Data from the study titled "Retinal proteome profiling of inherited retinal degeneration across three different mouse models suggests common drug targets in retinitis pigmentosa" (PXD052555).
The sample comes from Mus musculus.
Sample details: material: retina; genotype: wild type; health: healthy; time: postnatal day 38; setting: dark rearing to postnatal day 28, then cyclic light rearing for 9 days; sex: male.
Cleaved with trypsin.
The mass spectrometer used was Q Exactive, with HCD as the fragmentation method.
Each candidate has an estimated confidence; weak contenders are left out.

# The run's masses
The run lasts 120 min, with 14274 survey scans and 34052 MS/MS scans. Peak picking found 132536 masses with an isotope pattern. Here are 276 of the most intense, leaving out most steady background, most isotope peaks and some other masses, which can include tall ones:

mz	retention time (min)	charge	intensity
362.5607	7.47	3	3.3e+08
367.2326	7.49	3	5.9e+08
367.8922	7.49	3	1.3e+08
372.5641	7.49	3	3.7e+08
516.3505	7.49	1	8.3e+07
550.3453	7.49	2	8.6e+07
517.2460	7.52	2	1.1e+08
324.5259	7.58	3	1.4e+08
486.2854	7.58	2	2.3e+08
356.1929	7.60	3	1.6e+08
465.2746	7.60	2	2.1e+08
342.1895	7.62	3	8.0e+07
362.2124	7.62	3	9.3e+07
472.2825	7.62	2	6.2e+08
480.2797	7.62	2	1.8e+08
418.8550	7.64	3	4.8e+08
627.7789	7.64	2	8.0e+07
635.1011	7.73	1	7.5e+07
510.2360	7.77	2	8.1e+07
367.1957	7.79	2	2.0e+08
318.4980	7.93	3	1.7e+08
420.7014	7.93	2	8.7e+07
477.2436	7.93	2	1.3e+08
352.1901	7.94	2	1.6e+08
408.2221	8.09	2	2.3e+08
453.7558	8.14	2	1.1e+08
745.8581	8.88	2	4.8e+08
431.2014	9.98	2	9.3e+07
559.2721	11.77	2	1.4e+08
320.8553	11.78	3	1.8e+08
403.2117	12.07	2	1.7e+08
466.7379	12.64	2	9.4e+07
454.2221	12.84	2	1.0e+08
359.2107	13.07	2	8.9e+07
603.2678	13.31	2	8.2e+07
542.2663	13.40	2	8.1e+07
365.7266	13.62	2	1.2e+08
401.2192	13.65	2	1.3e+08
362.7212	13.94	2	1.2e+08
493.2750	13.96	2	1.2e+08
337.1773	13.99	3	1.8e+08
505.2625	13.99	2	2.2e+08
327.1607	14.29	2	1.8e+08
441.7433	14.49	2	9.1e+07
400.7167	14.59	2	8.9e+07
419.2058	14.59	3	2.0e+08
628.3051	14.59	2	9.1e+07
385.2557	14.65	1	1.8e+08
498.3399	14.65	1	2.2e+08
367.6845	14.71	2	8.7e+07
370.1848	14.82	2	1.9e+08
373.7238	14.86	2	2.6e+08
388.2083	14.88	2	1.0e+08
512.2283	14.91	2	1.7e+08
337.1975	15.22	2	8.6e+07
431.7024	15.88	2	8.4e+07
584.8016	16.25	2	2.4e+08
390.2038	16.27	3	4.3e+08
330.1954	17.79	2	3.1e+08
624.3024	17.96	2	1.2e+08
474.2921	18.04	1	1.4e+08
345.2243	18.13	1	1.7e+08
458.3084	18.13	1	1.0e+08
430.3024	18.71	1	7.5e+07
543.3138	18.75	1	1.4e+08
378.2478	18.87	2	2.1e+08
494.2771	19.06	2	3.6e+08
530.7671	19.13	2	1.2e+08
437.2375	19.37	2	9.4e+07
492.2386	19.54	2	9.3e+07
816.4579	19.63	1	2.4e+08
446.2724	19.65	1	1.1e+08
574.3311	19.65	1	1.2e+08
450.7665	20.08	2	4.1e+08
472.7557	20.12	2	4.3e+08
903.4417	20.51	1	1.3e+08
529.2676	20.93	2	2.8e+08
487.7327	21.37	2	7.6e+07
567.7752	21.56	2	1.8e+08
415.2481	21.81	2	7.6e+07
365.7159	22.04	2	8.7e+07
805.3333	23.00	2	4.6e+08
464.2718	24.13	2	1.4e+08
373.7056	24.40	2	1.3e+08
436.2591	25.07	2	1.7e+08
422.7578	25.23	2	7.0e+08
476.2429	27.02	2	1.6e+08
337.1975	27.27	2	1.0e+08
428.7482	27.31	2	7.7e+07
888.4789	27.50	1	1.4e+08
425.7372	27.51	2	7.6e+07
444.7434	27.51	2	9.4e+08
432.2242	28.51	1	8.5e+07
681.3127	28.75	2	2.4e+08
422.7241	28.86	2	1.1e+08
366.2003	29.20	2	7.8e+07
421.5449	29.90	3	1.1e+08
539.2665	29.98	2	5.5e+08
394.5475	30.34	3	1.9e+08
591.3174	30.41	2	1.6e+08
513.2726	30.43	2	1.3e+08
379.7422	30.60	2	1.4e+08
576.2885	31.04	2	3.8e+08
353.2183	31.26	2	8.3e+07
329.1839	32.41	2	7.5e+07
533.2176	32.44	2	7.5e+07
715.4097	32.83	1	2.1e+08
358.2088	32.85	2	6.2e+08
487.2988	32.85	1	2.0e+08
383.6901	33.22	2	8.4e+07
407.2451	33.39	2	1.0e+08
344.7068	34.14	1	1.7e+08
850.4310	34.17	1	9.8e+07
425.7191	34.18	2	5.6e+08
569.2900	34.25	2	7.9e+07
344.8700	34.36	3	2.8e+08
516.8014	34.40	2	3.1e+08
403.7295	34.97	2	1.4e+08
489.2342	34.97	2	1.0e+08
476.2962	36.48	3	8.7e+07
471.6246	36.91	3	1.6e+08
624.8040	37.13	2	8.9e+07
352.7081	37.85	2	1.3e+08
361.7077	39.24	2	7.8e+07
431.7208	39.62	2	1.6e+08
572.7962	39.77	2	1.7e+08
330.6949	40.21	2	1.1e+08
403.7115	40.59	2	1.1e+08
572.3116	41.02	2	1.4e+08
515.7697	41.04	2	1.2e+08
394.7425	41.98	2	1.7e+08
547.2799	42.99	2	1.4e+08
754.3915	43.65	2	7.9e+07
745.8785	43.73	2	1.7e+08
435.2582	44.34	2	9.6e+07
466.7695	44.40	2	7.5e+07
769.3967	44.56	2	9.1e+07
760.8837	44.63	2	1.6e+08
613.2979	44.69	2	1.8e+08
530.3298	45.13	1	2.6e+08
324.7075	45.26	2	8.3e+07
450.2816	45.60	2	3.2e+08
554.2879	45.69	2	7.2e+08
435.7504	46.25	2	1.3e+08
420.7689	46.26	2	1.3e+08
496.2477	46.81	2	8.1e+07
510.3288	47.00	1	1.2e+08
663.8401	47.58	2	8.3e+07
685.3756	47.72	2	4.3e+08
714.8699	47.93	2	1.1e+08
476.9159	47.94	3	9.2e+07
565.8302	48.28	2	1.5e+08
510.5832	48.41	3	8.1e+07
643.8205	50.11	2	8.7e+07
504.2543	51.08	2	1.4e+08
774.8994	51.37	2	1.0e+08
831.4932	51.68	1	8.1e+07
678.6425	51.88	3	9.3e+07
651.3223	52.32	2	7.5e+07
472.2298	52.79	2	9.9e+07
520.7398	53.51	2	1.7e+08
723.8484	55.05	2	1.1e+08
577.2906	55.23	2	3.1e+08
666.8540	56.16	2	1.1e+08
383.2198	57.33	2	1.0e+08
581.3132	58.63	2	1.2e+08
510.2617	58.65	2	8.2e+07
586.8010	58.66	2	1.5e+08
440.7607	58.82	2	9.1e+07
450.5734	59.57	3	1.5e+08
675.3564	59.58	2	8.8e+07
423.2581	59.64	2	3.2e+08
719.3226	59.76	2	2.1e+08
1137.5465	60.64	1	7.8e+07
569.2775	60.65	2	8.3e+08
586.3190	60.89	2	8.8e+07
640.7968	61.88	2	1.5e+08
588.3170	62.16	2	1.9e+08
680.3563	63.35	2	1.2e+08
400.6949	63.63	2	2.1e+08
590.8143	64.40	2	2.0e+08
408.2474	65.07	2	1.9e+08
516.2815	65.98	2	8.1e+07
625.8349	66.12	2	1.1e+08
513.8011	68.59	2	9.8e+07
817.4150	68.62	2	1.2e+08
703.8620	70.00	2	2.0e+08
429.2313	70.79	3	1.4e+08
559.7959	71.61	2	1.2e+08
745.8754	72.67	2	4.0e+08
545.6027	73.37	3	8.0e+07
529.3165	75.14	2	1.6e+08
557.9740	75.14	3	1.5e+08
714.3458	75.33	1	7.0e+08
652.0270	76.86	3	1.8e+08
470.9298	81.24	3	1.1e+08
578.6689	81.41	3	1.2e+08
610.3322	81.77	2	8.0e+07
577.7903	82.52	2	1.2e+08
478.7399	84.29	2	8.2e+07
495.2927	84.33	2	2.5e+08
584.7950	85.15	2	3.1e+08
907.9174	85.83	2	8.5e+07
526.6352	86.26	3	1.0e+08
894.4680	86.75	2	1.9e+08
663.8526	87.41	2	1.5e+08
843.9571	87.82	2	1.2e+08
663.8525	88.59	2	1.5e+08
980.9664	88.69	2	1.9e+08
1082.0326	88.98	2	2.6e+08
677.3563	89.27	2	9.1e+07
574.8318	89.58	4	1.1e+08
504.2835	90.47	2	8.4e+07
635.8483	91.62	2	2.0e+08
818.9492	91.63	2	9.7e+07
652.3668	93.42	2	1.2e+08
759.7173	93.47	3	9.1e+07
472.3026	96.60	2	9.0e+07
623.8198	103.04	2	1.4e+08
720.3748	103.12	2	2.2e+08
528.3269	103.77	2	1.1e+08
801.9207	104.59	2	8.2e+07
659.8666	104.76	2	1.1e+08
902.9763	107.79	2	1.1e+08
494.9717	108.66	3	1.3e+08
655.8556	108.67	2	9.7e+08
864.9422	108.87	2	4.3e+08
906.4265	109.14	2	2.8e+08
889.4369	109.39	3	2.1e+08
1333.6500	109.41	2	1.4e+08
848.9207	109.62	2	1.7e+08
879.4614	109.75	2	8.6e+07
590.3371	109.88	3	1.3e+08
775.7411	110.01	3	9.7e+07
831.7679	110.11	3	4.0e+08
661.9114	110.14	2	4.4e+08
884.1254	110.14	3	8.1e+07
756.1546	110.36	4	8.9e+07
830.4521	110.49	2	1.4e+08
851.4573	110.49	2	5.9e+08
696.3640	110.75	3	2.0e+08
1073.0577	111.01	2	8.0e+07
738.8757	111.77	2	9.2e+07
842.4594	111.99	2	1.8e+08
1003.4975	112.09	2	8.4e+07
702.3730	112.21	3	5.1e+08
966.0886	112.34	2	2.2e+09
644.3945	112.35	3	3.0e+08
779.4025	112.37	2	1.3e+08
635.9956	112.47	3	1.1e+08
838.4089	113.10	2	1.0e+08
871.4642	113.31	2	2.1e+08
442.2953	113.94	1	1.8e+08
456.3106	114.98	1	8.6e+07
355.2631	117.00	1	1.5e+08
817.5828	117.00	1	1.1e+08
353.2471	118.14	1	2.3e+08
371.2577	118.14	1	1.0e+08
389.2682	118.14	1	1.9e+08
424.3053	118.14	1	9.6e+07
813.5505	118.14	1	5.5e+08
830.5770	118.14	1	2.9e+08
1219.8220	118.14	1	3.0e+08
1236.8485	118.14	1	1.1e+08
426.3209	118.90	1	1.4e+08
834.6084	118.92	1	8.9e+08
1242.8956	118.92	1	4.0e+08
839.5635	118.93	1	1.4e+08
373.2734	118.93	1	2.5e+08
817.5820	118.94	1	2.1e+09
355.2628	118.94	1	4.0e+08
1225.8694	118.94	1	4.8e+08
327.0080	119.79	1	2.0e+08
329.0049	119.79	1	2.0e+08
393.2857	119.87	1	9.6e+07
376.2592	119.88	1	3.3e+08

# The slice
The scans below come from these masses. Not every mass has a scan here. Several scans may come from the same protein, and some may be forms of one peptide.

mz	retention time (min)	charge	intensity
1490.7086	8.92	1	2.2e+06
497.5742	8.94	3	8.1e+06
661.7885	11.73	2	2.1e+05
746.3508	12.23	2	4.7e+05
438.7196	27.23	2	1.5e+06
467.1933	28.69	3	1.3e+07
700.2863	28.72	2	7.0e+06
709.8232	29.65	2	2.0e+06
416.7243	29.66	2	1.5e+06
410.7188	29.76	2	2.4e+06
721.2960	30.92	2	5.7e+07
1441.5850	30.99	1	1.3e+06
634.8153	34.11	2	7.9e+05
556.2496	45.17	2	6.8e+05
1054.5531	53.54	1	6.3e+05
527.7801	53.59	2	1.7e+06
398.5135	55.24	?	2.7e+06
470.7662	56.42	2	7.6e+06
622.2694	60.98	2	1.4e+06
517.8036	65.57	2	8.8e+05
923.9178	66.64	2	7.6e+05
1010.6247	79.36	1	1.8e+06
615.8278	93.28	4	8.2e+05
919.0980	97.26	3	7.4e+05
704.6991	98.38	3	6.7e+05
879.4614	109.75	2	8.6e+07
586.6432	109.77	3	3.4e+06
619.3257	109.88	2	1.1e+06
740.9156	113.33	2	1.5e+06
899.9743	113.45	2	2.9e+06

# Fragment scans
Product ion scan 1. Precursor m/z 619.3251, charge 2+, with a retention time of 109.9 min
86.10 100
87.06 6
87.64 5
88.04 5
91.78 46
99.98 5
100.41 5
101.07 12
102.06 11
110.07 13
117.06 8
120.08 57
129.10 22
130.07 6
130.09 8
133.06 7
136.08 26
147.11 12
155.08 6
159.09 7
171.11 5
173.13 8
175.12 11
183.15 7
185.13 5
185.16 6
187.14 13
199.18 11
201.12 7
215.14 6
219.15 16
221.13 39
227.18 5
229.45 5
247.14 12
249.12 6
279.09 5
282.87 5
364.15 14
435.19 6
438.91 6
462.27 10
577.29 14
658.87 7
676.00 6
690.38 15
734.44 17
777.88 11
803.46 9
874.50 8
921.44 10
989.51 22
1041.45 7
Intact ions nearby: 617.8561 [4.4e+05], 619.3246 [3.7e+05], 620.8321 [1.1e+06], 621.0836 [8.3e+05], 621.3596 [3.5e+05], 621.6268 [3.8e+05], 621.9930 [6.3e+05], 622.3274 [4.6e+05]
Peak identities:
- y1 +R, 175.12
- y4 +SLS, 462.27
- y5 +D, 577.29
- y6 +L, 690.38
- y7 +L, 803.46
- y8 +A, 874.50
- y9 +D, 989.51
- b2 +TF, 249.12
- b3 +D, 364.15
- b4 +A, 435.19
- a2, 221.13
- internal-SL-CO, 173.13
- internal-AL, 185.13
- internal-LL-CO, 199.18
- internal-SL, 201.12
- internal-LL, 227.18
- imm. L/I, 86.10
- imm. D, 88.04
- imm. F, 120.08
Proposed sequence: TFDALLDSLSR
Est. probability: 0.99
From: Oxygen-regulated protein 1 (Rp1, P56716)

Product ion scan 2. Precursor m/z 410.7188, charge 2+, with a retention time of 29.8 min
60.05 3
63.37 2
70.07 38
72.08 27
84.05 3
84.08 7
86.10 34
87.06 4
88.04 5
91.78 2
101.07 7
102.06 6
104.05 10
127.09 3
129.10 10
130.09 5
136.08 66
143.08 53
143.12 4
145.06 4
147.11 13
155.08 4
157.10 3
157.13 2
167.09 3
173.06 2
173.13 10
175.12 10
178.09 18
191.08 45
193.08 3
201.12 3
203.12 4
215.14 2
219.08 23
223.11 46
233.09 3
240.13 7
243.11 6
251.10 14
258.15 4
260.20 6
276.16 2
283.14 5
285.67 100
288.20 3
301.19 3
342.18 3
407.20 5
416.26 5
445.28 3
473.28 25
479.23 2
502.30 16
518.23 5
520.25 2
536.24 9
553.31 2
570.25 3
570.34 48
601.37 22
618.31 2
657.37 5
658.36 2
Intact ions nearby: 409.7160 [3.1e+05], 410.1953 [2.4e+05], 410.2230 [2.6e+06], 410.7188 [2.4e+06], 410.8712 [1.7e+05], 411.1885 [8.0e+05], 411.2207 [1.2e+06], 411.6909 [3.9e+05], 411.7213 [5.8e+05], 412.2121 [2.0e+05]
Peak identities:
- y1 +R, 175.12
- y2 +L, 288.20
- y3 +Q, 416.26
- y4 +G, 473.28
- y5 +P, 570.34
- y5 2+, 285.67
- y6 +S, 657.37
- b2 +YS, 251.10
- y5-NH3, 553.31
- b2-H2O, 233.09
- a2, 223.11
- internal-PG-CO, 127.09
- internal-PG, 155.08
- internal-PGQ, 283.14
- imm. S, 60.05
- imm. P, 70.07
- imm. Q-NH3, 84.05
- imm. L/I, 86.10
- imm. Q, 101.07
- imm. Y, 136.08
Proposed sequence: YSPGQLR
Est. probability: 0.99
From: Matrix-remodeling-associated protein 7 (Mxra7, Q9CZH7)

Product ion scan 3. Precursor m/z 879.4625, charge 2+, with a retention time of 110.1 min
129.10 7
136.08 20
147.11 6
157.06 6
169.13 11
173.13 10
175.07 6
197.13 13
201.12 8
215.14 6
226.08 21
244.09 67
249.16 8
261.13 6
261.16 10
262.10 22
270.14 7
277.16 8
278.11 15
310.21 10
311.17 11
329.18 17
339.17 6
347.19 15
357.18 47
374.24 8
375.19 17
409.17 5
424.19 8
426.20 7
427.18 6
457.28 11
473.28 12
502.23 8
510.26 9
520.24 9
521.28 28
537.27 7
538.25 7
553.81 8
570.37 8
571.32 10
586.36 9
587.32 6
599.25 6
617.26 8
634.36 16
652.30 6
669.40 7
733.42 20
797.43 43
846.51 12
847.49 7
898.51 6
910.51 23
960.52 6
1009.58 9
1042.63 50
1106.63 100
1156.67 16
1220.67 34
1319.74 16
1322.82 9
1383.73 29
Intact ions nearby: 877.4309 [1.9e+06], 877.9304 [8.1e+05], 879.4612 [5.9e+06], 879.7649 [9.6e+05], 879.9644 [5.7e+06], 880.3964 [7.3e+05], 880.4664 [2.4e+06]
Peak identities:
- y1 +K, 147.11
- y2 +N, 261.16
- y3 +L, 374.24
- y4 +M(+15.99), 521.28
- y5 +I, 634.36
- y6 +Y, 797.43
- y7 +I, 910.51
- y8 +V, 1009.58
- y9 +P, 1106.63
- y9 2+, 553.81
- y10 +N, 1220.67
- y11 +Y, 1383.73
- b2 +SS, 175.07
- b3 +S, 262.10
- b4 +I, 375.19
- b5 +Y, 538.25
- y1-H2O, 129.10
- y4-CH4SO, 457.28
- y7-CH4SO, 846.51
- y9-CH4SO, 1042.63
- y10-CH4SO, 1156.67
- y11-CH4SO, 1319.74
- b2-H2O, 157.06
- b3-H2O, 244.09
- b4-H2O, 357.18
- b5-H2O, 520.24
- a4, 347.19
- a5, 510.26
- internal-PV-CO, 169.13
- internal-SI-CO, 173.13
- internal-PV, 197.13
- internal-SI, 201.12
- internal-IY-CO, 249.16
- internal-IM(+15.99), 261.13
- internal-IY, 277.16
- internal-YN, 278.11
- internal-PVI, 310.21
- internal-NPV, 311.17
- internal-YIM(+15.99), 424.19
- internal-PVIY, 473.28
- internal-IYIM(+15.99), 537.27
- internal-PVIYI, 586.36
- imm. Y, 136.08
Proposed sequence: SSSIYNPVIYIM(+15.99)LNK
Est. probability: 0.99
From: Rhodopsin (Rho, P15409)

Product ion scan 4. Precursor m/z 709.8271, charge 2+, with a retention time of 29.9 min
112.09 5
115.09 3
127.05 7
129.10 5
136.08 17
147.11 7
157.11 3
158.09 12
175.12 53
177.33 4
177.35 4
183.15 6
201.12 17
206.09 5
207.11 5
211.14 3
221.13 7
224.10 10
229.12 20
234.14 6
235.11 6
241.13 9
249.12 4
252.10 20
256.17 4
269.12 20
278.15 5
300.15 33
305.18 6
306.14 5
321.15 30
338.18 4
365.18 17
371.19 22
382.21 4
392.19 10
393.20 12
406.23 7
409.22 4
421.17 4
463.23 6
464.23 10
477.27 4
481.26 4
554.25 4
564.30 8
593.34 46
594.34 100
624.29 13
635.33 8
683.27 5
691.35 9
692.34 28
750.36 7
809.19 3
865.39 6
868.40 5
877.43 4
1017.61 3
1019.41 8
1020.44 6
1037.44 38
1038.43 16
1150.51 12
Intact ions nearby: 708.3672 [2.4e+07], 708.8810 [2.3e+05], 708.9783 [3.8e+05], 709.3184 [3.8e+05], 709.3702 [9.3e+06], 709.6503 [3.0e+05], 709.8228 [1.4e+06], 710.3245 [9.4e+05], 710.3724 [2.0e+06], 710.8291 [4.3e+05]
Peak identities:
- y1 +K, 147.11
- y2 +S, 234.14
- y3 +A, 305.18
- y4 +T, 406.23
- y5 +A, 477.27
- y6 +S, 564.30
- y7 +A, 635.33
- y8 +D, 750.36
- y9 +D, 865.39
- y11 +GD, 1037.44
- y12 +L, 1150.51
- y13 2+ +P, 624.29
- b2 +(+57.02)-NP, 269.12
- b3 +L, 382.21
- b5 +GD, 554.25
- y1-H2O, 129.10
- y11-H2O, 1019.41
- b2-NH3, 252.10
- b3-NH3, 365.18
- a2, 241.13
Proposed sequence: (+57.02)-NPLGDDDASATASK
Est. probability: 0.70
From: Rhodopsin (Rho, P15409), if the peptide is right

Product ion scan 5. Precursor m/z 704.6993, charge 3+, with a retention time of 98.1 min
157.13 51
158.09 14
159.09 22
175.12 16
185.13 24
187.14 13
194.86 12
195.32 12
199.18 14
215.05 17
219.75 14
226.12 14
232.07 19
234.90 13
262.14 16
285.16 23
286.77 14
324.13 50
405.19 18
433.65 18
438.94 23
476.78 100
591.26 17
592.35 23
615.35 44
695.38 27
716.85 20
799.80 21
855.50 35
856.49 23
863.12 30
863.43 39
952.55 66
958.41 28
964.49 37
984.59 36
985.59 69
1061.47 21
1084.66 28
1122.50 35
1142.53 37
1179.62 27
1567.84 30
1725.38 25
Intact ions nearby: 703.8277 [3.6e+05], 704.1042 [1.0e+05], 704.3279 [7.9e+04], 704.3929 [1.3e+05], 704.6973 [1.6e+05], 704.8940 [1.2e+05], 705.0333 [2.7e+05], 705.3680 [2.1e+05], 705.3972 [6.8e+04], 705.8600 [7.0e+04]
Peak identities:
- y2 +DK, 262.14
- y8, 855.50
- y9 +P, 952.55
- y9 2+, 476.78
- y17 2+, 964.49
- b2 +AL, 185.13
- b9, 1061.47
- b10-H2O, 1142.53
- a2, 157.13
- internal-AVN, 285.16
- internal-PPAVNL, 592.35
Proposed sequence: ALSEC(+57.02)YHLSVPPAVNLVDK
Est. probability: 0.90
From: Microtubule-associated protein (Map4, E9PZ43)

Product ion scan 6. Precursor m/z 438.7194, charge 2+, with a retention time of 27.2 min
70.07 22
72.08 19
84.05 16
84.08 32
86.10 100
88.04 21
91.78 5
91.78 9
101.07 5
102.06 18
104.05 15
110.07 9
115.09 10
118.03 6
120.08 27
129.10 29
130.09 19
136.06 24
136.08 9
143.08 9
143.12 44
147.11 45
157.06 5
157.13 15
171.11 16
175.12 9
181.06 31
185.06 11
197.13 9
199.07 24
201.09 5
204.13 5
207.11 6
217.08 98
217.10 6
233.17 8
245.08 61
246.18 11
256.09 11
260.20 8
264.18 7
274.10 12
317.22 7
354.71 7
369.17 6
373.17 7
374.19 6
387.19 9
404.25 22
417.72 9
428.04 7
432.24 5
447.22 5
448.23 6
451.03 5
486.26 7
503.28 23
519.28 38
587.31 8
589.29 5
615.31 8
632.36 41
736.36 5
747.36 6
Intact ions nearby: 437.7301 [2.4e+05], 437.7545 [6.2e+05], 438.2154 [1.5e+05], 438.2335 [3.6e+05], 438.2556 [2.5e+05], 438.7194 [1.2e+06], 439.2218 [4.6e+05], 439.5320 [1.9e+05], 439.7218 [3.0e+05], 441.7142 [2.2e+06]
Peak identities:
- y1 +K, 147.11
- y2 +V, 246.18
- y3 +A, 317.22
- y4 +S, 404.25
- y5 +D, 519.28
- y6 +I, 632.36
- b2 +DE, 245.08
- y1-H2O, 129.10
- y1-NH3, 130.09
- a1, 88.04
- a2, 217.08
- internal-AV-CO, 143.12
- internal-AV, 171.11
- internal-DSA-H2O, 256.09
- internal-DSA, 274.10
- internal-DSAV, 373.17
- internal-IDSA, 387.19
- imm. V, 72.08
- imm. E-H2O, 84.05
- imm. K-NH3, 84.08
- imm. L/I, 86.10
- imm. E, 102.06
Proposed sequence: DEIDSAVK
Est. probability: 0.99
From: Tryptophan--tRNA ligase, cytoplasmic (Wars1, P32921)

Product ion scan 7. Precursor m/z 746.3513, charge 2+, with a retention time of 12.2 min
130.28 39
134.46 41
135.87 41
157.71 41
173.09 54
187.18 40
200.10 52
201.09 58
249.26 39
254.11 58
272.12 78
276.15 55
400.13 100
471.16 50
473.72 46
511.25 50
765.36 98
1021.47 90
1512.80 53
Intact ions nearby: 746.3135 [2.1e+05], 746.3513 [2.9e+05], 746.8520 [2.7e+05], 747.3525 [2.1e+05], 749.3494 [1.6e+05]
Peak identities:
- y2 +Q(+0.98)K, 276.15
- y7, 765.36
- y9 +QQ, 1021.47
- b2 +EA, 201.09
- b3 +A, 272.12
- b3-H2O, 254.11
- a2, 173.09
- internal-AQ, 200.10
Proposed sequence: EAAAQQQESATTQ(+0.98)K
Est. probability: 0.70
From: Rhodopsin (Rho, P15409), if the peptide is right

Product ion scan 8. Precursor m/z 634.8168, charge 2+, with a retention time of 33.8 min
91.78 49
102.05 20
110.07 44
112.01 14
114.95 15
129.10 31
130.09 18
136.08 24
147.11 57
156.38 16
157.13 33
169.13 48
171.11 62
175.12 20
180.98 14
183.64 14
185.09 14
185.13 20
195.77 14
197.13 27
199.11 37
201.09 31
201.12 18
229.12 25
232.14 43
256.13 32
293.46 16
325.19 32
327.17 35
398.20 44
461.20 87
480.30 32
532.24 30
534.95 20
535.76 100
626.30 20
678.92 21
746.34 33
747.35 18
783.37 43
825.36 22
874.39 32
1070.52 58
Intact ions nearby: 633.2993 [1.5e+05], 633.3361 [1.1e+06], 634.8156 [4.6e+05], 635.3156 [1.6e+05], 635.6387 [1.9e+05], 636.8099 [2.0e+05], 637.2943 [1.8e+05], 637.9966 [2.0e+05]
Peak identities: none
Proposed sequence: none found

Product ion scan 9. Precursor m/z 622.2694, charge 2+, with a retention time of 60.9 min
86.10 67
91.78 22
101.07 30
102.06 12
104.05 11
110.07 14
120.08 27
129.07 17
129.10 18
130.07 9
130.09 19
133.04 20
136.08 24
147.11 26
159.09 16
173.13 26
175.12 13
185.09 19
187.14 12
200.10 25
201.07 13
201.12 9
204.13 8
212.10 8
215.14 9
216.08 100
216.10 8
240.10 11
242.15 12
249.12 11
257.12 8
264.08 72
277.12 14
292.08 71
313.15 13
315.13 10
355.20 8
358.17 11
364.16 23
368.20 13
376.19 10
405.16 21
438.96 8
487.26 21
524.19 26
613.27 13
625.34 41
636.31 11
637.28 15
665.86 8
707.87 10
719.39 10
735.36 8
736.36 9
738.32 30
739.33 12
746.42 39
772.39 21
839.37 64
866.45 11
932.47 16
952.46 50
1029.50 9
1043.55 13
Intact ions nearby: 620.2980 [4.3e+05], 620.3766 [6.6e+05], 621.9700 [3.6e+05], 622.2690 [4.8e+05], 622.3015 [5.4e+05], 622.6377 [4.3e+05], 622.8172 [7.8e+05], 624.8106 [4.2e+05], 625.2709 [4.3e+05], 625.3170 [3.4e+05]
Peak identities:
- y1 +K, 147.11
- y2 +G, 204.13
- y3 +C(+57.02), 364.16
- y4 +C(+57.02), 524.19
- y5 +L, 637.28
- y7 +TT, 839.37
- y8 +L, 952.46
- b2 +C(+57.02)M, 292.08
- b3 +L, 405.16
- y1-H2O, 129.10
- y1-NH3, 130.09
- a1, 133.04
- a2, 264.08
- precursor-H2O 2+, 613.27
- internal-LT-CO, 187.14
- internal-LT, 215.14
- imm. L/I, 86.10
- imm. M, 104.05
Proposed sequence: C(+57.02)MLTTLC(+57.02)C(+57.02)GK
Est. probability: 0.99
From: Rhodopsin (Rho, P15409)

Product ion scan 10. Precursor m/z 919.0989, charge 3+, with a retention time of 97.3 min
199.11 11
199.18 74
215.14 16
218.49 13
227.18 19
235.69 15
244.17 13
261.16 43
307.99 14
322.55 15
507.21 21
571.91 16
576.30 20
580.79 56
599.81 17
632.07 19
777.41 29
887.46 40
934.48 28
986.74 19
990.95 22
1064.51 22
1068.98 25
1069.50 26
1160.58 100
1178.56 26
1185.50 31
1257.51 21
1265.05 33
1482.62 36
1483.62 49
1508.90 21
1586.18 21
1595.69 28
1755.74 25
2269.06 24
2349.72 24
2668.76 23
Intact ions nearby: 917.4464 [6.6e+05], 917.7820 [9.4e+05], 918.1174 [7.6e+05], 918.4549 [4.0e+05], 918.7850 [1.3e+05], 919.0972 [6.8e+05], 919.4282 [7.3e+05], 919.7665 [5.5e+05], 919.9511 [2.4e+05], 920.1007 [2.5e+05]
Peak identities:
- y2 +NK, 261.16
- y5 +TVD, 576.30
- y9, 934.48
- y11 +PE, 1160.58
- y11 2+, 580.79
- y23 2+, 1265.05
- b2 +LI, 227.18
- b10, 1185.50
- b13 +PAE, 1482.62
- b14 +L, 1595.69
- a2, 199.18
- internal-LT, 215.14
- b13 M+1, 1483.62
Proposed sequence: LIDDYGVEEEPAELPEGTSLTVDNK and a sodium ion in place of a proton (+21.982 Da), position not fixed by the fragments
Est. probability: 0.40
From: Transcriptional activator protein Pur-alpha (Pura, P42669), if the peptide is right

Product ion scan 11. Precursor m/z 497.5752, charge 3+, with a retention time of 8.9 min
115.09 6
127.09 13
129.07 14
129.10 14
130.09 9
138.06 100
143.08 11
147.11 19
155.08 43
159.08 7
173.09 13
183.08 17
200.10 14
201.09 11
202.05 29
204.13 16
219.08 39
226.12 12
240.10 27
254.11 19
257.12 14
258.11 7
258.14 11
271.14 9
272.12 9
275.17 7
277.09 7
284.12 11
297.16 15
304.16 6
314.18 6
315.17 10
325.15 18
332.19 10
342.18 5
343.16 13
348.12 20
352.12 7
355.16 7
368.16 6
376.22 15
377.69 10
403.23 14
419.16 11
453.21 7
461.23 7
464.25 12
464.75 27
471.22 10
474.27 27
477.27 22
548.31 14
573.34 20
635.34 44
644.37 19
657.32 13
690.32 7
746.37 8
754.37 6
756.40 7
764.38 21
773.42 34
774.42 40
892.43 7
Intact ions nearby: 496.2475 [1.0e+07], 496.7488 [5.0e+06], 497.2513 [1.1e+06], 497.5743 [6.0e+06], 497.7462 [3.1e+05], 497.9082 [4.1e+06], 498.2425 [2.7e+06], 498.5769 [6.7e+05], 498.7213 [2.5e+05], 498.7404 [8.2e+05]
Peak identities:
- y1 +K, 147.11
- y2 +Q, 275.17
- y3 +T, 376.22
- y4 +T, 477.27
- y6 +SA, 635.34
- y7 +E, 764.38
- y8 +Q, 892.43
- b2 +EA, 201.09
- b3 +A, 272.12
- b4 +A, 343.16
- b5 +Q, 471.22
- y1-H2O, 129.10
- y1-NH3, 130.09
- y2-NH3, 258.14
- y7-H2O, 746.37
- b2-H2O, 183.08
- b3-H2O, 254.11
- b4-H2O, 325.15
- b5-H2O, 453.21
- a2, 173.09
- a4, 315.17
- internal-AAQ, 271.14
- internal-AAAQ, 342.18
Proposed sequence: EAAAQQQESATTQK
Est. probability: 0.99
From: Rhodopsin (Rho, P15409)

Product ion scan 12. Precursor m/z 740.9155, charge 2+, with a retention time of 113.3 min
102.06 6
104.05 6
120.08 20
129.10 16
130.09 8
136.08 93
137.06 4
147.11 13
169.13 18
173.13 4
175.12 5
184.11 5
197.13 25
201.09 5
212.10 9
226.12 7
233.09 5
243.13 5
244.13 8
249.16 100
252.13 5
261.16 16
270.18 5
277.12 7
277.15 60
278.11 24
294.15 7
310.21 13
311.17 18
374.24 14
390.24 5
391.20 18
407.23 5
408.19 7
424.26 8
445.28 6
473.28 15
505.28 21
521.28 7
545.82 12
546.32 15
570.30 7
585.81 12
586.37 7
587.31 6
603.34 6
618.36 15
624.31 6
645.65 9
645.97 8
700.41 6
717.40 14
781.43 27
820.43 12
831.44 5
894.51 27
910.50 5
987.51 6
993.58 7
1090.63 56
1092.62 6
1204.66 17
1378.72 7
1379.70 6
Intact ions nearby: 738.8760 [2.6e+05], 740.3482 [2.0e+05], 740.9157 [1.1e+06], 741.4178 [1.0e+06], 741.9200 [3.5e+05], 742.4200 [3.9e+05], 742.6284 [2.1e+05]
Compared with scan 3, this peptide measures about 277.09 Da lighter. Shared peaks include that scan's y1, y2 and y3.
Peak identities:
- y1 +K, 147.11
- y2 +N, 261.16
- y3 +L, 374.24
- y4 +M, 505.28
- y5 +I, 618.36
- y6 +Y, 781.43
- y7 +I, 894.51
- y8 +V, 993.58
- y9 +P, 1090.63
- y9 2+, 545.82
- b2 +IY, 277.15
- b3 +N, 391.20
- b5 +PV, 587.31
- b6 +I, 700.41
- y1-H2O, 129.10
- y1-NH3, 130.09
- y2-NH3, 244.13
- b5-NH3, 570.30
- a2, 249.16
- internal-PV-CO, 169.13
- internal-NP-CO, 184.11
- internal-PV, 197.13
- internal-NP, 212.10
- internal-YN, 278.11
- internal-PVI, 310.21
- internal-NPV, 311.17
- internal-IYI, 390.24
- internal-NPVI, 424.26
- internal-PVIY, 473.28
- internal-IYIM, 521.28
- internal-PVIYIM, 717.40
- imm. M, 104.05
- imm. Y, 136.08
- y9 2+ M+1, 546.32
Proposed sequence: IYNPVIYIMLNK
Est. probability: 0.99
From: Rhodopsin (Rho, P15409)

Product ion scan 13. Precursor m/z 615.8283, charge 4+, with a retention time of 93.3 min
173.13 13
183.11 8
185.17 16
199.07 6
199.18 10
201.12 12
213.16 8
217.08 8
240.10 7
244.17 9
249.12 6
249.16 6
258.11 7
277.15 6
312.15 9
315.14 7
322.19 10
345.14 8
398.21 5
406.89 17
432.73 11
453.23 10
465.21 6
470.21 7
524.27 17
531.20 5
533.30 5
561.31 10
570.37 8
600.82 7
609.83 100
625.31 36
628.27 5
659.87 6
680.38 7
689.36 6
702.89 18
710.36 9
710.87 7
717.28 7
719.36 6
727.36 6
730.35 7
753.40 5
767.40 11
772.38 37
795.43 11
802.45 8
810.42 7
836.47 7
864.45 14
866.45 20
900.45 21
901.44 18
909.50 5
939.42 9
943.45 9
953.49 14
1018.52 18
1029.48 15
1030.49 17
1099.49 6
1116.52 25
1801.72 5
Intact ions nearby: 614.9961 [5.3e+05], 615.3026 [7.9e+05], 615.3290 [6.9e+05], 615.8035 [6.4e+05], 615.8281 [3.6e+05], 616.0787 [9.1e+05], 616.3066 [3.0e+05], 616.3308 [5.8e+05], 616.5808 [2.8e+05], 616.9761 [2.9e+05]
Peak identities:
- y2 +PK, 244.17
- y5 +ARV, 570.37
- y7 +HE, 836.47
- y10 2+ +GVE, 561.31
- y11 2+ +P, 609.83
- y11 3+, 406.89
- y13 2+ +SV, 702.89
- b8, 943.45
- y11-H2O 2+, 600.82
- b7-H2O, 810.42
- a2, 199.18
Proposed sequence: ILWQGTEDLSVPGVEHEARVPK
Est. probability: 0.90
From: Retinal rod rhodopsin-sensitive cGMP 3',5'-cyclic phosphodiesterase subunit delta (Pde6d, O55057)
Looks chimeric with: TILHGGTGELPSFITGSR, 3+, precursor 614.99. Ions: y5 533.30, b7 680.38, y7 767.40, y8 864.45

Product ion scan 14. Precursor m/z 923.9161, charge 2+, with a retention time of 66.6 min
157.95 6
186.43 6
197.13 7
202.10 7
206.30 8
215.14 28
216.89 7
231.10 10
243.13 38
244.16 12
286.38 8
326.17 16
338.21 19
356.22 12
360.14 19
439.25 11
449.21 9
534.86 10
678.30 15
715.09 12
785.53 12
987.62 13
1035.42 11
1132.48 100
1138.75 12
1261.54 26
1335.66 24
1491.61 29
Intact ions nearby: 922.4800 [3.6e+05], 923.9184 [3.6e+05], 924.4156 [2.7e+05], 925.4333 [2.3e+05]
Peak identities:
- y2 +PK, 244.16
- y9, 1035.42
- y10 +P, 1132.48
- y11 +E, 1261.54
- y13 +TE, 1491.61
- b2 +EI, 243.13
- b3 +I, 356.22
- b3-H2O, 338.21
- b4-H2O, 439.25
- a2, 215.14
- internal-TE, 231.10
- internal-TEE, 360.14
Proposed sequence: EIITEEPSEEEADMPK
Est. probability: 0.90
From: Nucleolar RNA helicase 2 (Ddx21, Q9JIK5)

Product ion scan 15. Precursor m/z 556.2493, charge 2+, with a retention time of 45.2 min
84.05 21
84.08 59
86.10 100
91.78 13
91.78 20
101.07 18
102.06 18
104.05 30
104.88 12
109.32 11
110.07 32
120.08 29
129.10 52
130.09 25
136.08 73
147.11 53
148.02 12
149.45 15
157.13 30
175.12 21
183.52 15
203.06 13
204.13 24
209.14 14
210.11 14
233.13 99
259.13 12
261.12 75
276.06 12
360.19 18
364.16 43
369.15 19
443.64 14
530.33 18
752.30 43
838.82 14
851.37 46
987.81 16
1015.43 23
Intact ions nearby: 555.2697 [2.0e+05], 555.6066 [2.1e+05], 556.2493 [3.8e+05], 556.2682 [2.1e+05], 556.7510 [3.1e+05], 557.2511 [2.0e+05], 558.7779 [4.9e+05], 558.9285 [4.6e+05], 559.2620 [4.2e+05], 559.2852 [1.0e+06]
Peak identities:
- y1 +K, 147.11
- y2 +G, 204.13
- y3 +C(+57.02), 364.16
- y6 +C(+57.02)DI, 752.30
- y7 +V, 851.37
- b2 +PY, 261.12
- b3 +V, 360.19
- y1-H2O, 129.10
- y1-NH3, 130.09
- a2, 233.13
- internal-C(+57.02)D, 276.06
- imm. K-NH3, 84.08
- imm. L/I, 86.10
- imm. Y, 136.08
Proposed sequence: PYVC(+57.02)DIC(+57.02)GK
Est. probability: 0.98
From: Zinc finger protein DPF3 (Dpf3, P58269) (or a close relative)

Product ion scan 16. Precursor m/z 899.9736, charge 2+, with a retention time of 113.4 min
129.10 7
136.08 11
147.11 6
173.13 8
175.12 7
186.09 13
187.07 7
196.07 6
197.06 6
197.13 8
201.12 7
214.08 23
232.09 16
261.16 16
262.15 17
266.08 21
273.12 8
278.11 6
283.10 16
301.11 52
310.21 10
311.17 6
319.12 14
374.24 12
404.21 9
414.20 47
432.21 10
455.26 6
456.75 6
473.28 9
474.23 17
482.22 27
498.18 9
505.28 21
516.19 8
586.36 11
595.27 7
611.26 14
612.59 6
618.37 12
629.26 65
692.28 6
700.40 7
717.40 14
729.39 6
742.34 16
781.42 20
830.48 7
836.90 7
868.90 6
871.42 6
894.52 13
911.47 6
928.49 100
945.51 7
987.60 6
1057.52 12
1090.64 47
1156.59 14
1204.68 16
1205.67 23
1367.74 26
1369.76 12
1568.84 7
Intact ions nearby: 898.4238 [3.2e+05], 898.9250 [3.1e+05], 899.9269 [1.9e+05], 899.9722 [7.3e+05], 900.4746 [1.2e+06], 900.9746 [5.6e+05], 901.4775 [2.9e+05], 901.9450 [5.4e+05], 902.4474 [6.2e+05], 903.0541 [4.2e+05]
Compared with scan 3, this peptide measures about 41.02 Da heavier. The peaks in common include that scan's y1, y2 and y3.
Peak identities:
- y1 +K, 147.11
- y2 +N, 261.16
- y3 +L, 374.24
- y4 +M, 505.28
- y5 +I, 618.37
- y6 +Y, 781.42
- y7 +I, 894.52
- y9 +PV, 1090.64
- y10 +N, 1204.68
- y11 +Y, 1367.74
- b2 +(+57.02)-SS, 232.09
- b3 +S, 319.12
- b4 +I, 432.21
- b5 +Y, 595.27
- y1-H2O, 129.10
- b2-H2O, 214.08
- b3-H2O, 301.11
- b4-H2O, 414.20
- b6-NH3, 692.28
- a4, 404.21
- internal-PVI, 310.21
- internal-NPV, 311.17
- internal-PVIY, 473.28
- internal-PVIYI, 586.36
- internal-PVIYIM, 717.40
- imm. Y, 136.08
Proposed sequence: (+57.02)-SSSIYNPVIYIMLNK
Est. probability: 0.70
From: Rhodopsin (Rho, P15409), if the peptide is right

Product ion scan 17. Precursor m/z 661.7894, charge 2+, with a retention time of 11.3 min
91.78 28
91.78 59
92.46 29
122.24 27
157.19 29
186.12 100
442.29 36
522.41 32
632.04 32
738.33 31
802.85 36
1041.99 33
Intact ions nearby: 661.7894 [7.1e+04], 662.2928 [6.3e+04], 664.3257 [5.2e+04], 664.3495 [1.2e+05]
Peak identities:
- b2 +KG, 186.12
Proposed sequence: KGSLDSDNDDEK
Est. probability: 0.60
From: Anion exchange protein (Slc4a4, E9Q8N8), if the peptide is right

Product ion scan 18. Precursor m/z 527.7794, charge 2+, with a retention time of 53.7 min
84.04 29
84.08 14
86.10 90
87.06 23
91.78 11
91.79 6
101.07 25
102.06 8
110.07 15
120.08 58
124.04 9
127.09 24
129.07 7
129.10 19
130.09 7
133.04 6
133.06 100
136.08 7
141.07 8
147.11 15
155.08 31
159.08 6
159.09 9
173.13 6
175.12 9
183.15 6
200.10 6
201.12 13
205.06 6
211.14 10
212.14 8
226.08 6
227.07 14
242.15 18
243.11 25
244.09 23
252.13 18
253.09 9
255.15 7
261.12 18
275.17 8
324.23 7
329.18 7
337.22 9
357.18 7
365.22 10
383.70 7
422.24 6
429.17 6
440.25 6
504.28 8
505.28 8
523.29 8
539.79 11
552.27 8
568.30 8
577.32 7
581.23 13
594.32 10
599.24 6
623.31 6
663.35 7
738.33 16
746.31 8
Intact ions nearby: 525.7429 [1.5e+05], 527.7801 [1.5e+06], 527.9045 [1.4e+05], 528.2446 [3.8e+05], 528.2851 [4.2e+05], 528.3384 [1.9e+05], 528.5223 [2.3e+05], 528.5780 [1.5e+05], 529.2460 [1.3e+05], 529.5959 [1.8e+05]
Peak identities:
- y1 +N, 133.06
- y2 +Q, 261.12
- b2 +GP, 155.08
- b3 +P, 252.13
- b4 +L, 365.22
- b5 +G, 422.24
- b6 +T, 523.29
- b7 +A, 594.32
- y2-H2O, 243.11
- y2-NH3, 244.09
- y3-NH3, 357.18
- b6-H2O, 505.28
- a2, 127.09
- a4, 337.22
- internal-PLGTA, 440.25
- imm. Q-NH3, 84.04
- imm. L/I, 86.10
- imm. N, 87.06
- imm. Q, 101.07
Proposed sequence: GPPLGTASLQN
Est. probability: 0.99
From: IMP dehydrogenase (Impdh1, F6XXH9)

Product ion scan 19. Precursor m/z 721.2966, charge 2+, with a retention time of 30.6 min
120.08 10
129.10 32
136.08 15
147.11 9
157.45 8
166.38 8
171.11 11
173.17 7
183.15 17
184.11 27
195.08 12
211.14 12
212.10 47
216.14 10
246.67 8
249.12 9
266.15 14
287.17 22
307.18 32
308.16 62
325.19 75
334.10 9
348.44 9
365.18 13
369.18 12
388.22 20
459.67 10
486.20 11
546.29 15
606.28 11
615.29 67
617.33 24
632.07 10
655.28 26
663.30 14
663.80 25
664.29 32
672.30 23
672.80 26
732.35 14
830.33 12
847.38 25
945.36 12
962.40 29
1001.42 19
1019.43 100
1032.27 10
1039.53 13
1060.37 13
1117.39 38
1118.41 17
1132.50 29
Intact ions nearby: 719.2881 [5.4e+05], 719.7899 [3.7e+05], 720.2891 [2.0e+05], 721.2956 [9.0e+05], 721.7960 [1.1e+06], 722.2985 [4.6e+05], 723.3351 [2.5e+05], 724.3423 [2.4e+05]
Peak identities:
- y1 +K, 147.11
- y4 +TAS(+79.97), 486.20
- y8, 830.33
- y9 +D, 945.36
- y10 +D, 1060.37
- y11 +G, 1117.39
- y13 2+ +PL, 664.29
- b2 +NP, 212.10
- b3 +L, 325.19
- y1-H2O, 129.10
- y2-H3PO4, 216.14
- y3-H3PO4, 287.17
- y4-H3PO4, 388.22
- y6-H3PO4, 546.29
- y7-H3PO4, 617.33
- y8-H3PO4, 732.35
- y9-H3PO4, 847.38
- y10-H3PO4, 962.40
- y11-H3PO4, 1019.43
- y12-H3PO4, 1132.50
- y13-H3PO4 2+, 615.29
- y13-H2O 2+, 655.28
- b2-NH3, 195.08
- b3-H2O, 307.18
- b3-NH3, 308.16
- b4-NH3, 365.18
- a2, 184.11
- precursor-H3PO4 2+, 672.30
- internal-LG, 171.11
- internal-PL-CO, 183.15
- internal-PL, 211.14
- precursor-H3PO4 2+ M+1, 672.80
Proposed sequence: NPLGDDDASATAS(+79.97)K
Est. probability: 0.95
From: Rhodopsin (Rho, P15409)

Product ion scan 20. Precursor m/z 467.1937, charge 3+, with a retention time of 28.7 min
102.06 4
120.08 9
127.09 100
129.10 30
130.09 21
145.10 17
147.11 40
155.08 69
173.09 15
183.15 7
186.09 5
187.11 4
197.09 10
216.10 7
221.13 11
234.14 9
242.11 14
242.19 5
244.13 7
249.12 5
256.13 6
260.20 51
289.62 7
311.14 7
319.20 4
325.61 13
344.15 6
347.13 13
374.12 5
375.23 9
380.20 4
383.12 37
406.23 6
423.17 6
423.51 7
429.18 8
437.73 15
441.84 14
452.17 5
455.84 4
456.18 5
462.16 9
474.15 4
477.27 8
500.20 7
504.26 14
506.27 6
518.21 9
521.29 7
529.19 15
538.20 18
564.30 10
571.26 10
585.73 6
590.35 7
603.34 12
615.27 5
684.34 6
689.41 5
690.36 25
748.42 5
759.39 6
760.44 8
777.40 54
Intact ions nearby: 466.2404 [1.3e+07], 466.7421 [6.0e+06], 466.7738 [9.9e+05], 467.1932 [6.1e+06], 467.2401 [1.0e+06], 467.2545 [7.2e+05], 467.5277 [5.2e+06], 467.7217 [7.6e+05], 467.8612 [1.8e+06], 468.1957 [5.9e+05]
Peak identities:
- y1 +K, 147.11
- y2 +S, 234.14
- y4 +TA, 406.23
- y5 +A, 477.27
- y6 +S, 564.30
- y9 2+ +D(+37.95)DA, 452.17
- y11 2+ +GD, 538.20
- y13 3+ +PL, 429.18
- y1-H2O, 129.10
- y1-NH3, 130.09
- y11-H2O 2+, 529.19
- y12-H2O 2+, 585.73
Proposed sequence: NPLGDDDASATASK + a calcium ion in place of two protons (+37.947 Da) (site open)
Est. probability: 0.90
From: Rhodopsin (Rho, P15409)

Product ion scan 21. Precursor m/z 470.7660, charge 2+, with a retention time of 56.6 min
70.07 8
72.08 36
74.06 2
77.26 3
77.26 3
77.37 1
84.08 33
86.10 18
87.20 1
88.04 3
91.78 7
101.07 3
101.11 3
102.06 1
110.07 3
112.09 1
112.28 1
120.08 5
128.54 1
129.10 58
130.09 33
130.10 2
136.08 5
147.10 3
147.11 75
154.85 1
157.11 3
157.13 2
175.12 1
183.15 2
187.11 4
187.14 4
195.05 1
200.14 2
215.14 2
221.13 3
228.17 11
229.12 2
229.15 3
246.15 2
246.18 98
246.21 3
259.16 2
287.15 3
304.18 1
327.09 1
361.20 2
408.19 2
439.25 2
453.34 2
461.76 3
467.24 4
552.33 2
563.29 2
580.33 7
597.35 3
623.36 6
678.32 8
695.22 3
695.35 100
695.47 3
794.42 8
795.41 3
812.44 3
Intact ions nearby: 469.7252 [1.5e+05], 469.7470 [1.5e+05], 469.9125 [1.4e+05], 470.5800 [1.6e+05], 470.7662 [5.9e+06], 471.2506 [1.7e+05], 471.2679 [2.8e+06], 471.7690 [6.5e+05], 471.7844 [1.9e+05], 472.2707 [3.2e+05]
Peak identities:
- y1 +K, 147.11
- y2 +V, 246.18
- y3 +D, 361.20
- b2 +RF, 304.18
- b3 +Y, 467.24
- b4 +L, 580.33
- b5 +D, 695.35
- b6 +V, 794.42
- y1-H2O, 129.10
- y1-NH3, 130.09
- y2-H2O, 228.17
- y2-NH3, 229.15
- b2-NH3, 287.15
- b4-NH3, 563.29
- b5-NH3, 678.32
- a3, 439.25
- a4, 552.33
- precursor-H2O 2+, 461.76
- internal-LD, 229.12
- imm. V, 72.08
- imm. K-NH3, 84.08
- imm. L/I, 86.10
- imm. D, 88.04
- imm. K, 101.11
- imm. R-NH3, 112.09
- imm. F, 120.08
- imm. Y, 136.08
Proposed sequence: RFYLDVK
Est. probability: 0.99
From: Transcriptional activator protein Pur-alpha (Pura, P42669) (or a close relative)

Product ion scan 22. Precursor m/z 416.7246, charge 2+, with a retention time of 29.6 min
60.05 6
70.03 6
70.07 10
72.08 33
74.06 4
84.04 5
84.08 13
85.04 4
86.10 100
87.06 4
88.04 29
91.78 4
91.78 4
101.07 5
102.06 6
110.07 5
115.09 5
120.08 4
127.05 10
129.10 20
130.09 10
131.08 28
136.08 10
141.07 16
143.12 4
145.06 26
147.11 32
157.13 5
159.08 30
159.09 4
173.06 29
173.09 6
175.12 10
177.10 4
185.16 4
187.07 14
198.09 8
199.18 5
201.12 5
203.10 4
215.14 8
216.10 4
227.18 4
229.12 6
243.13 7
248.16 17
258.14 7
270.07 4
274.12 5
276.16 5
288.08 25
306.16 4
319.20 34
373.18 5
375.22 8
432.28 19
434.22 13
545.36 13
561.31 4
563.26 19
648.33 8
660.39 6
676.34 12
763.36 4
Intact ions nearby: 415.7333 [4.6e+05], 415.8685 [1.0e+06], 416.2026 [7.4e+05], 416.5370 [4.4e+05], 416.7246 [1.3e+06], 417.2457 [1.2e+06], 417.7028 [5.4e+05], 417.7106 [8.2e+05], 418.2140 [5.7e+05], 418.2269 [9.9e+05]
Peak identities:
- y1 +K, 147.11
- y2 +T, 248.16
- y3 +A, 319.20
- y4 +I, 432.28
- y5 +L, 545.36
- y6 +D, 660.39
- b2 +DG, 173.06
- b3 +D, 288.08
- y1-H2O, 129.10
- y1-NH3, 130.09
- b3-H2O, 270.07
- a1, 88.04
- a2, 145.06
- internal-AT, 173.09
- internal-LI-CO, 199.18
- internal-DL-CO, 201.12
- internal-LI, 227.18
- internal-DL, 229.12
- imm. T, 74.06
- imm. K-NH3, 84.08
- imm. L/I, 86.10
Proposed sequence: DGDLIATK
Est. probability: 0.99
From: Calumenin (Calu, O35887)

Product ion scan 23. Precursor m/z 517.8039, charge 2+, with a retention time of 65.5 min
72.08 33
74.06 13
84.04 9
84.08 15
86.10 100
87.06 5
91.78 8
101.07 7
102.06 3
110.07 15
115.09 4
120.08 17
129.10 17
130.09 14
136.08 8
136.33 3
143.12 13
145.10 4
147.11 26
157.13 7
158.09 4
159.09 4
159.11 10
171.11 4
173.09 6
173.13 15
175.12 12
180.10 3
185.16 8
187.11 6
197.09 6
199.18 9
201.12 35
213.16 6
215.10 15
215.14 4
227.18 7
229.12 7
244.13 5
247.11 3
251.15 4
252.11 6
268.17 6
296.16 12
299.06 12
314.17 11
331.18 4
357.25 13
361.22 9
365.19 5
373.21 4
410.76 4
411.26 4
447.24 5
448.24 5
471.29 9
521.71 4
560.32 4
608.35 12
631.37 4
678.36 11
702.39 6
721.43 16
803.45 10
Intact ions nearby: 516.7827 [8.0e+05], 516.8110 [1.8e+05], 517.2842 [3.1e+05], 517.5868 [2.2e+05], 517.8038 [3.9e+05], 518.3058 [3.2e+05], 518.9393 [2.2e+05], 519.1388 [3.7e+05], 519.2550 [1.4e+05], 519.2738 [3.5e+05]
Peak identities:
- y1 +K, 147.11
- y3 +PL, 357.25
- y4 +N, 471.29
- y5 +H, 608.35
- y6 +I, 721.43
- y6 2+, 361.22
- y7 2+ +V, 410.76
- b2 +(+42.01)-AT, 215.10
- b3 +V, 314.17
- b6 +IHN, 678.36
- y1-H2O, 129.10
- y1-NH3, 130.09
- b2-H2O, 197.09
- b3-H2O, 296.16
- a2, 187.11
- internal-TV-CO, 173.13
- internal-VI-CO, 185.16
- internal-TV, 201.12
- internal-VI, 213.16
- internal-IH, 251.15
- internal-HN, 252.11
- internal-IHN, 365.19
- imm. V, 72.08
- imm. T, 74.06
- imm. K-NH3, 84.08
- imm. L/I, 86.10
- imm. N, 87.06
- imm. H, 110.07
- y7 2+ M+1, 411.26
Proposed sequence: (+42.01)-ATVIHNPLK
Est. probability: 0.99
From: Zinc finger protein DPF3 (Dpf3, P58269)

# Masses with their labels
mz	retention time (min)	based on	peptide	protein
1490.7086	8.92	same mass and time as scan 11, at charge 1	EAAAQQQESATTQK	Rho
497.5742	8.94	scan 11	EAAAQQQESATTQK	Rho
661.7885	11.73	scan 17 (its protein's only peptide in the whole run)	KGSLDSDNDDEK (uncertain)	Slc4a4, if the peptide is right (rests on one peptide)
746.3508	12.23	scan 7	EAAAQQQESATTQ(+0.98)K (uncertain)	Rho, if the peptide is right
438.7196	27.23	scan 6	DEIDSAVK	Wars1
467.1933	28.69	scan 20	NPLGDDDASATASK plus a calcium ion in place of two protons (+37.947 Da), site not determined	Rho
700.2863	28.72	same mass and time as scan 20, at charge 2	NPLGDDDASATASK plus a calcium ion in place of two protons (+37.947 Da), site not determined	Rho
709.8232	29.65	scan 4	(+57.02)-NPLGDDDASATASK (uncertain)	Rho, if the peptide is right
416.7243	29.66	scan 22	DGDLIATK	Calu
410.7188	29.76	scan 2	YSPGQLR	Mxra7
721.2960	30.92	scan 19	NPLGDDDASATAS(+79.97)K	Rho
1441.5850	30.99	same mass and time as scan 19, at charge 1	NPLGDDDASATAS(+79.97)K	Rho
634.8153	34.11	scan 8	unlabelled	-
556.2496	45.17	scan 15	PYVC(+57.02)DIC(+57.02)GK	Dpf3 (or a close relative)
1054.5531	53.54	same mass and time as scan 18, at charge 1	GPPLGTASLQN	Impdh1
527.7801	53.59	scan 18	GPPLGTASLQN	Impdh1
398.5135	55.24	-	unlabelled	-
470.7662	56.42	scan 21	RFYLDVK	Pura (or a close relative)
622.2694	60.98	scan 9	C(+57.02)MLTTLC(+57.02)C(+57.02)GK	Rho
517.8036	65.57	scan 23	(+42.01)-ATVIHNPLK	Dpf3
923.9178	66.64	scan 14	EIITEEPSEEEADMPK	Ddx21
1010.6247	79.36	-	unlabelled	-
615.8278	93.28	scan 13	ILWQGTEDLSVPGVEHEARVPK	Pde6d
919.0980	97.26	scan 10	LIDDYGVEEEPAELPEGTSLTVDNK, carrying a sodium ion in place of a proton (+21.982 Da) at an undetermined site (only a guess)	Pura, if the peptide is right
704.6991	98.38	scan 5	ALSEC(+57.02)YHLSVPPAVNLVDK	Map4
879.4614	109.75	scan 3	SSSIYNPVIYIM(+15.99)LNK	Rho
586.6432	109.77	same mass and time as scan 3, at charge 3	SSSIYNPVIYIM(+15.99)LNK	Rho
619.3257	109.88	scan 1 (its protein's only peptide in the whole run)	TFDALLDSLSR	Rp1 (rests on one peptide)
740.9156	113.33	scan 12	IYNPVIYIMLNK	Rho
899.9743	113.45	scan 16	(+57.02)-SSSIYNPVIYIMLNK (uncertain)	Rho, if the peptide is right

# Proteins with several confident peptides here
- Scans 3, 9, 11, 12, 19 and 20: 5 peptides of Rhodopsin (Rho, P15409). These scans cover residues 232-245, 297-311 and 316-339 of its 348 residues. Scans 4, 7 and 16 may belong here too.
- Scans 15 and 23: 2 peptides of Zinc finger protein DPF3 (Dpf3, P58269). These scans cover residues 2-10 and 197-205 of its 378 residues. 1 of the peptides could also come from a close relative.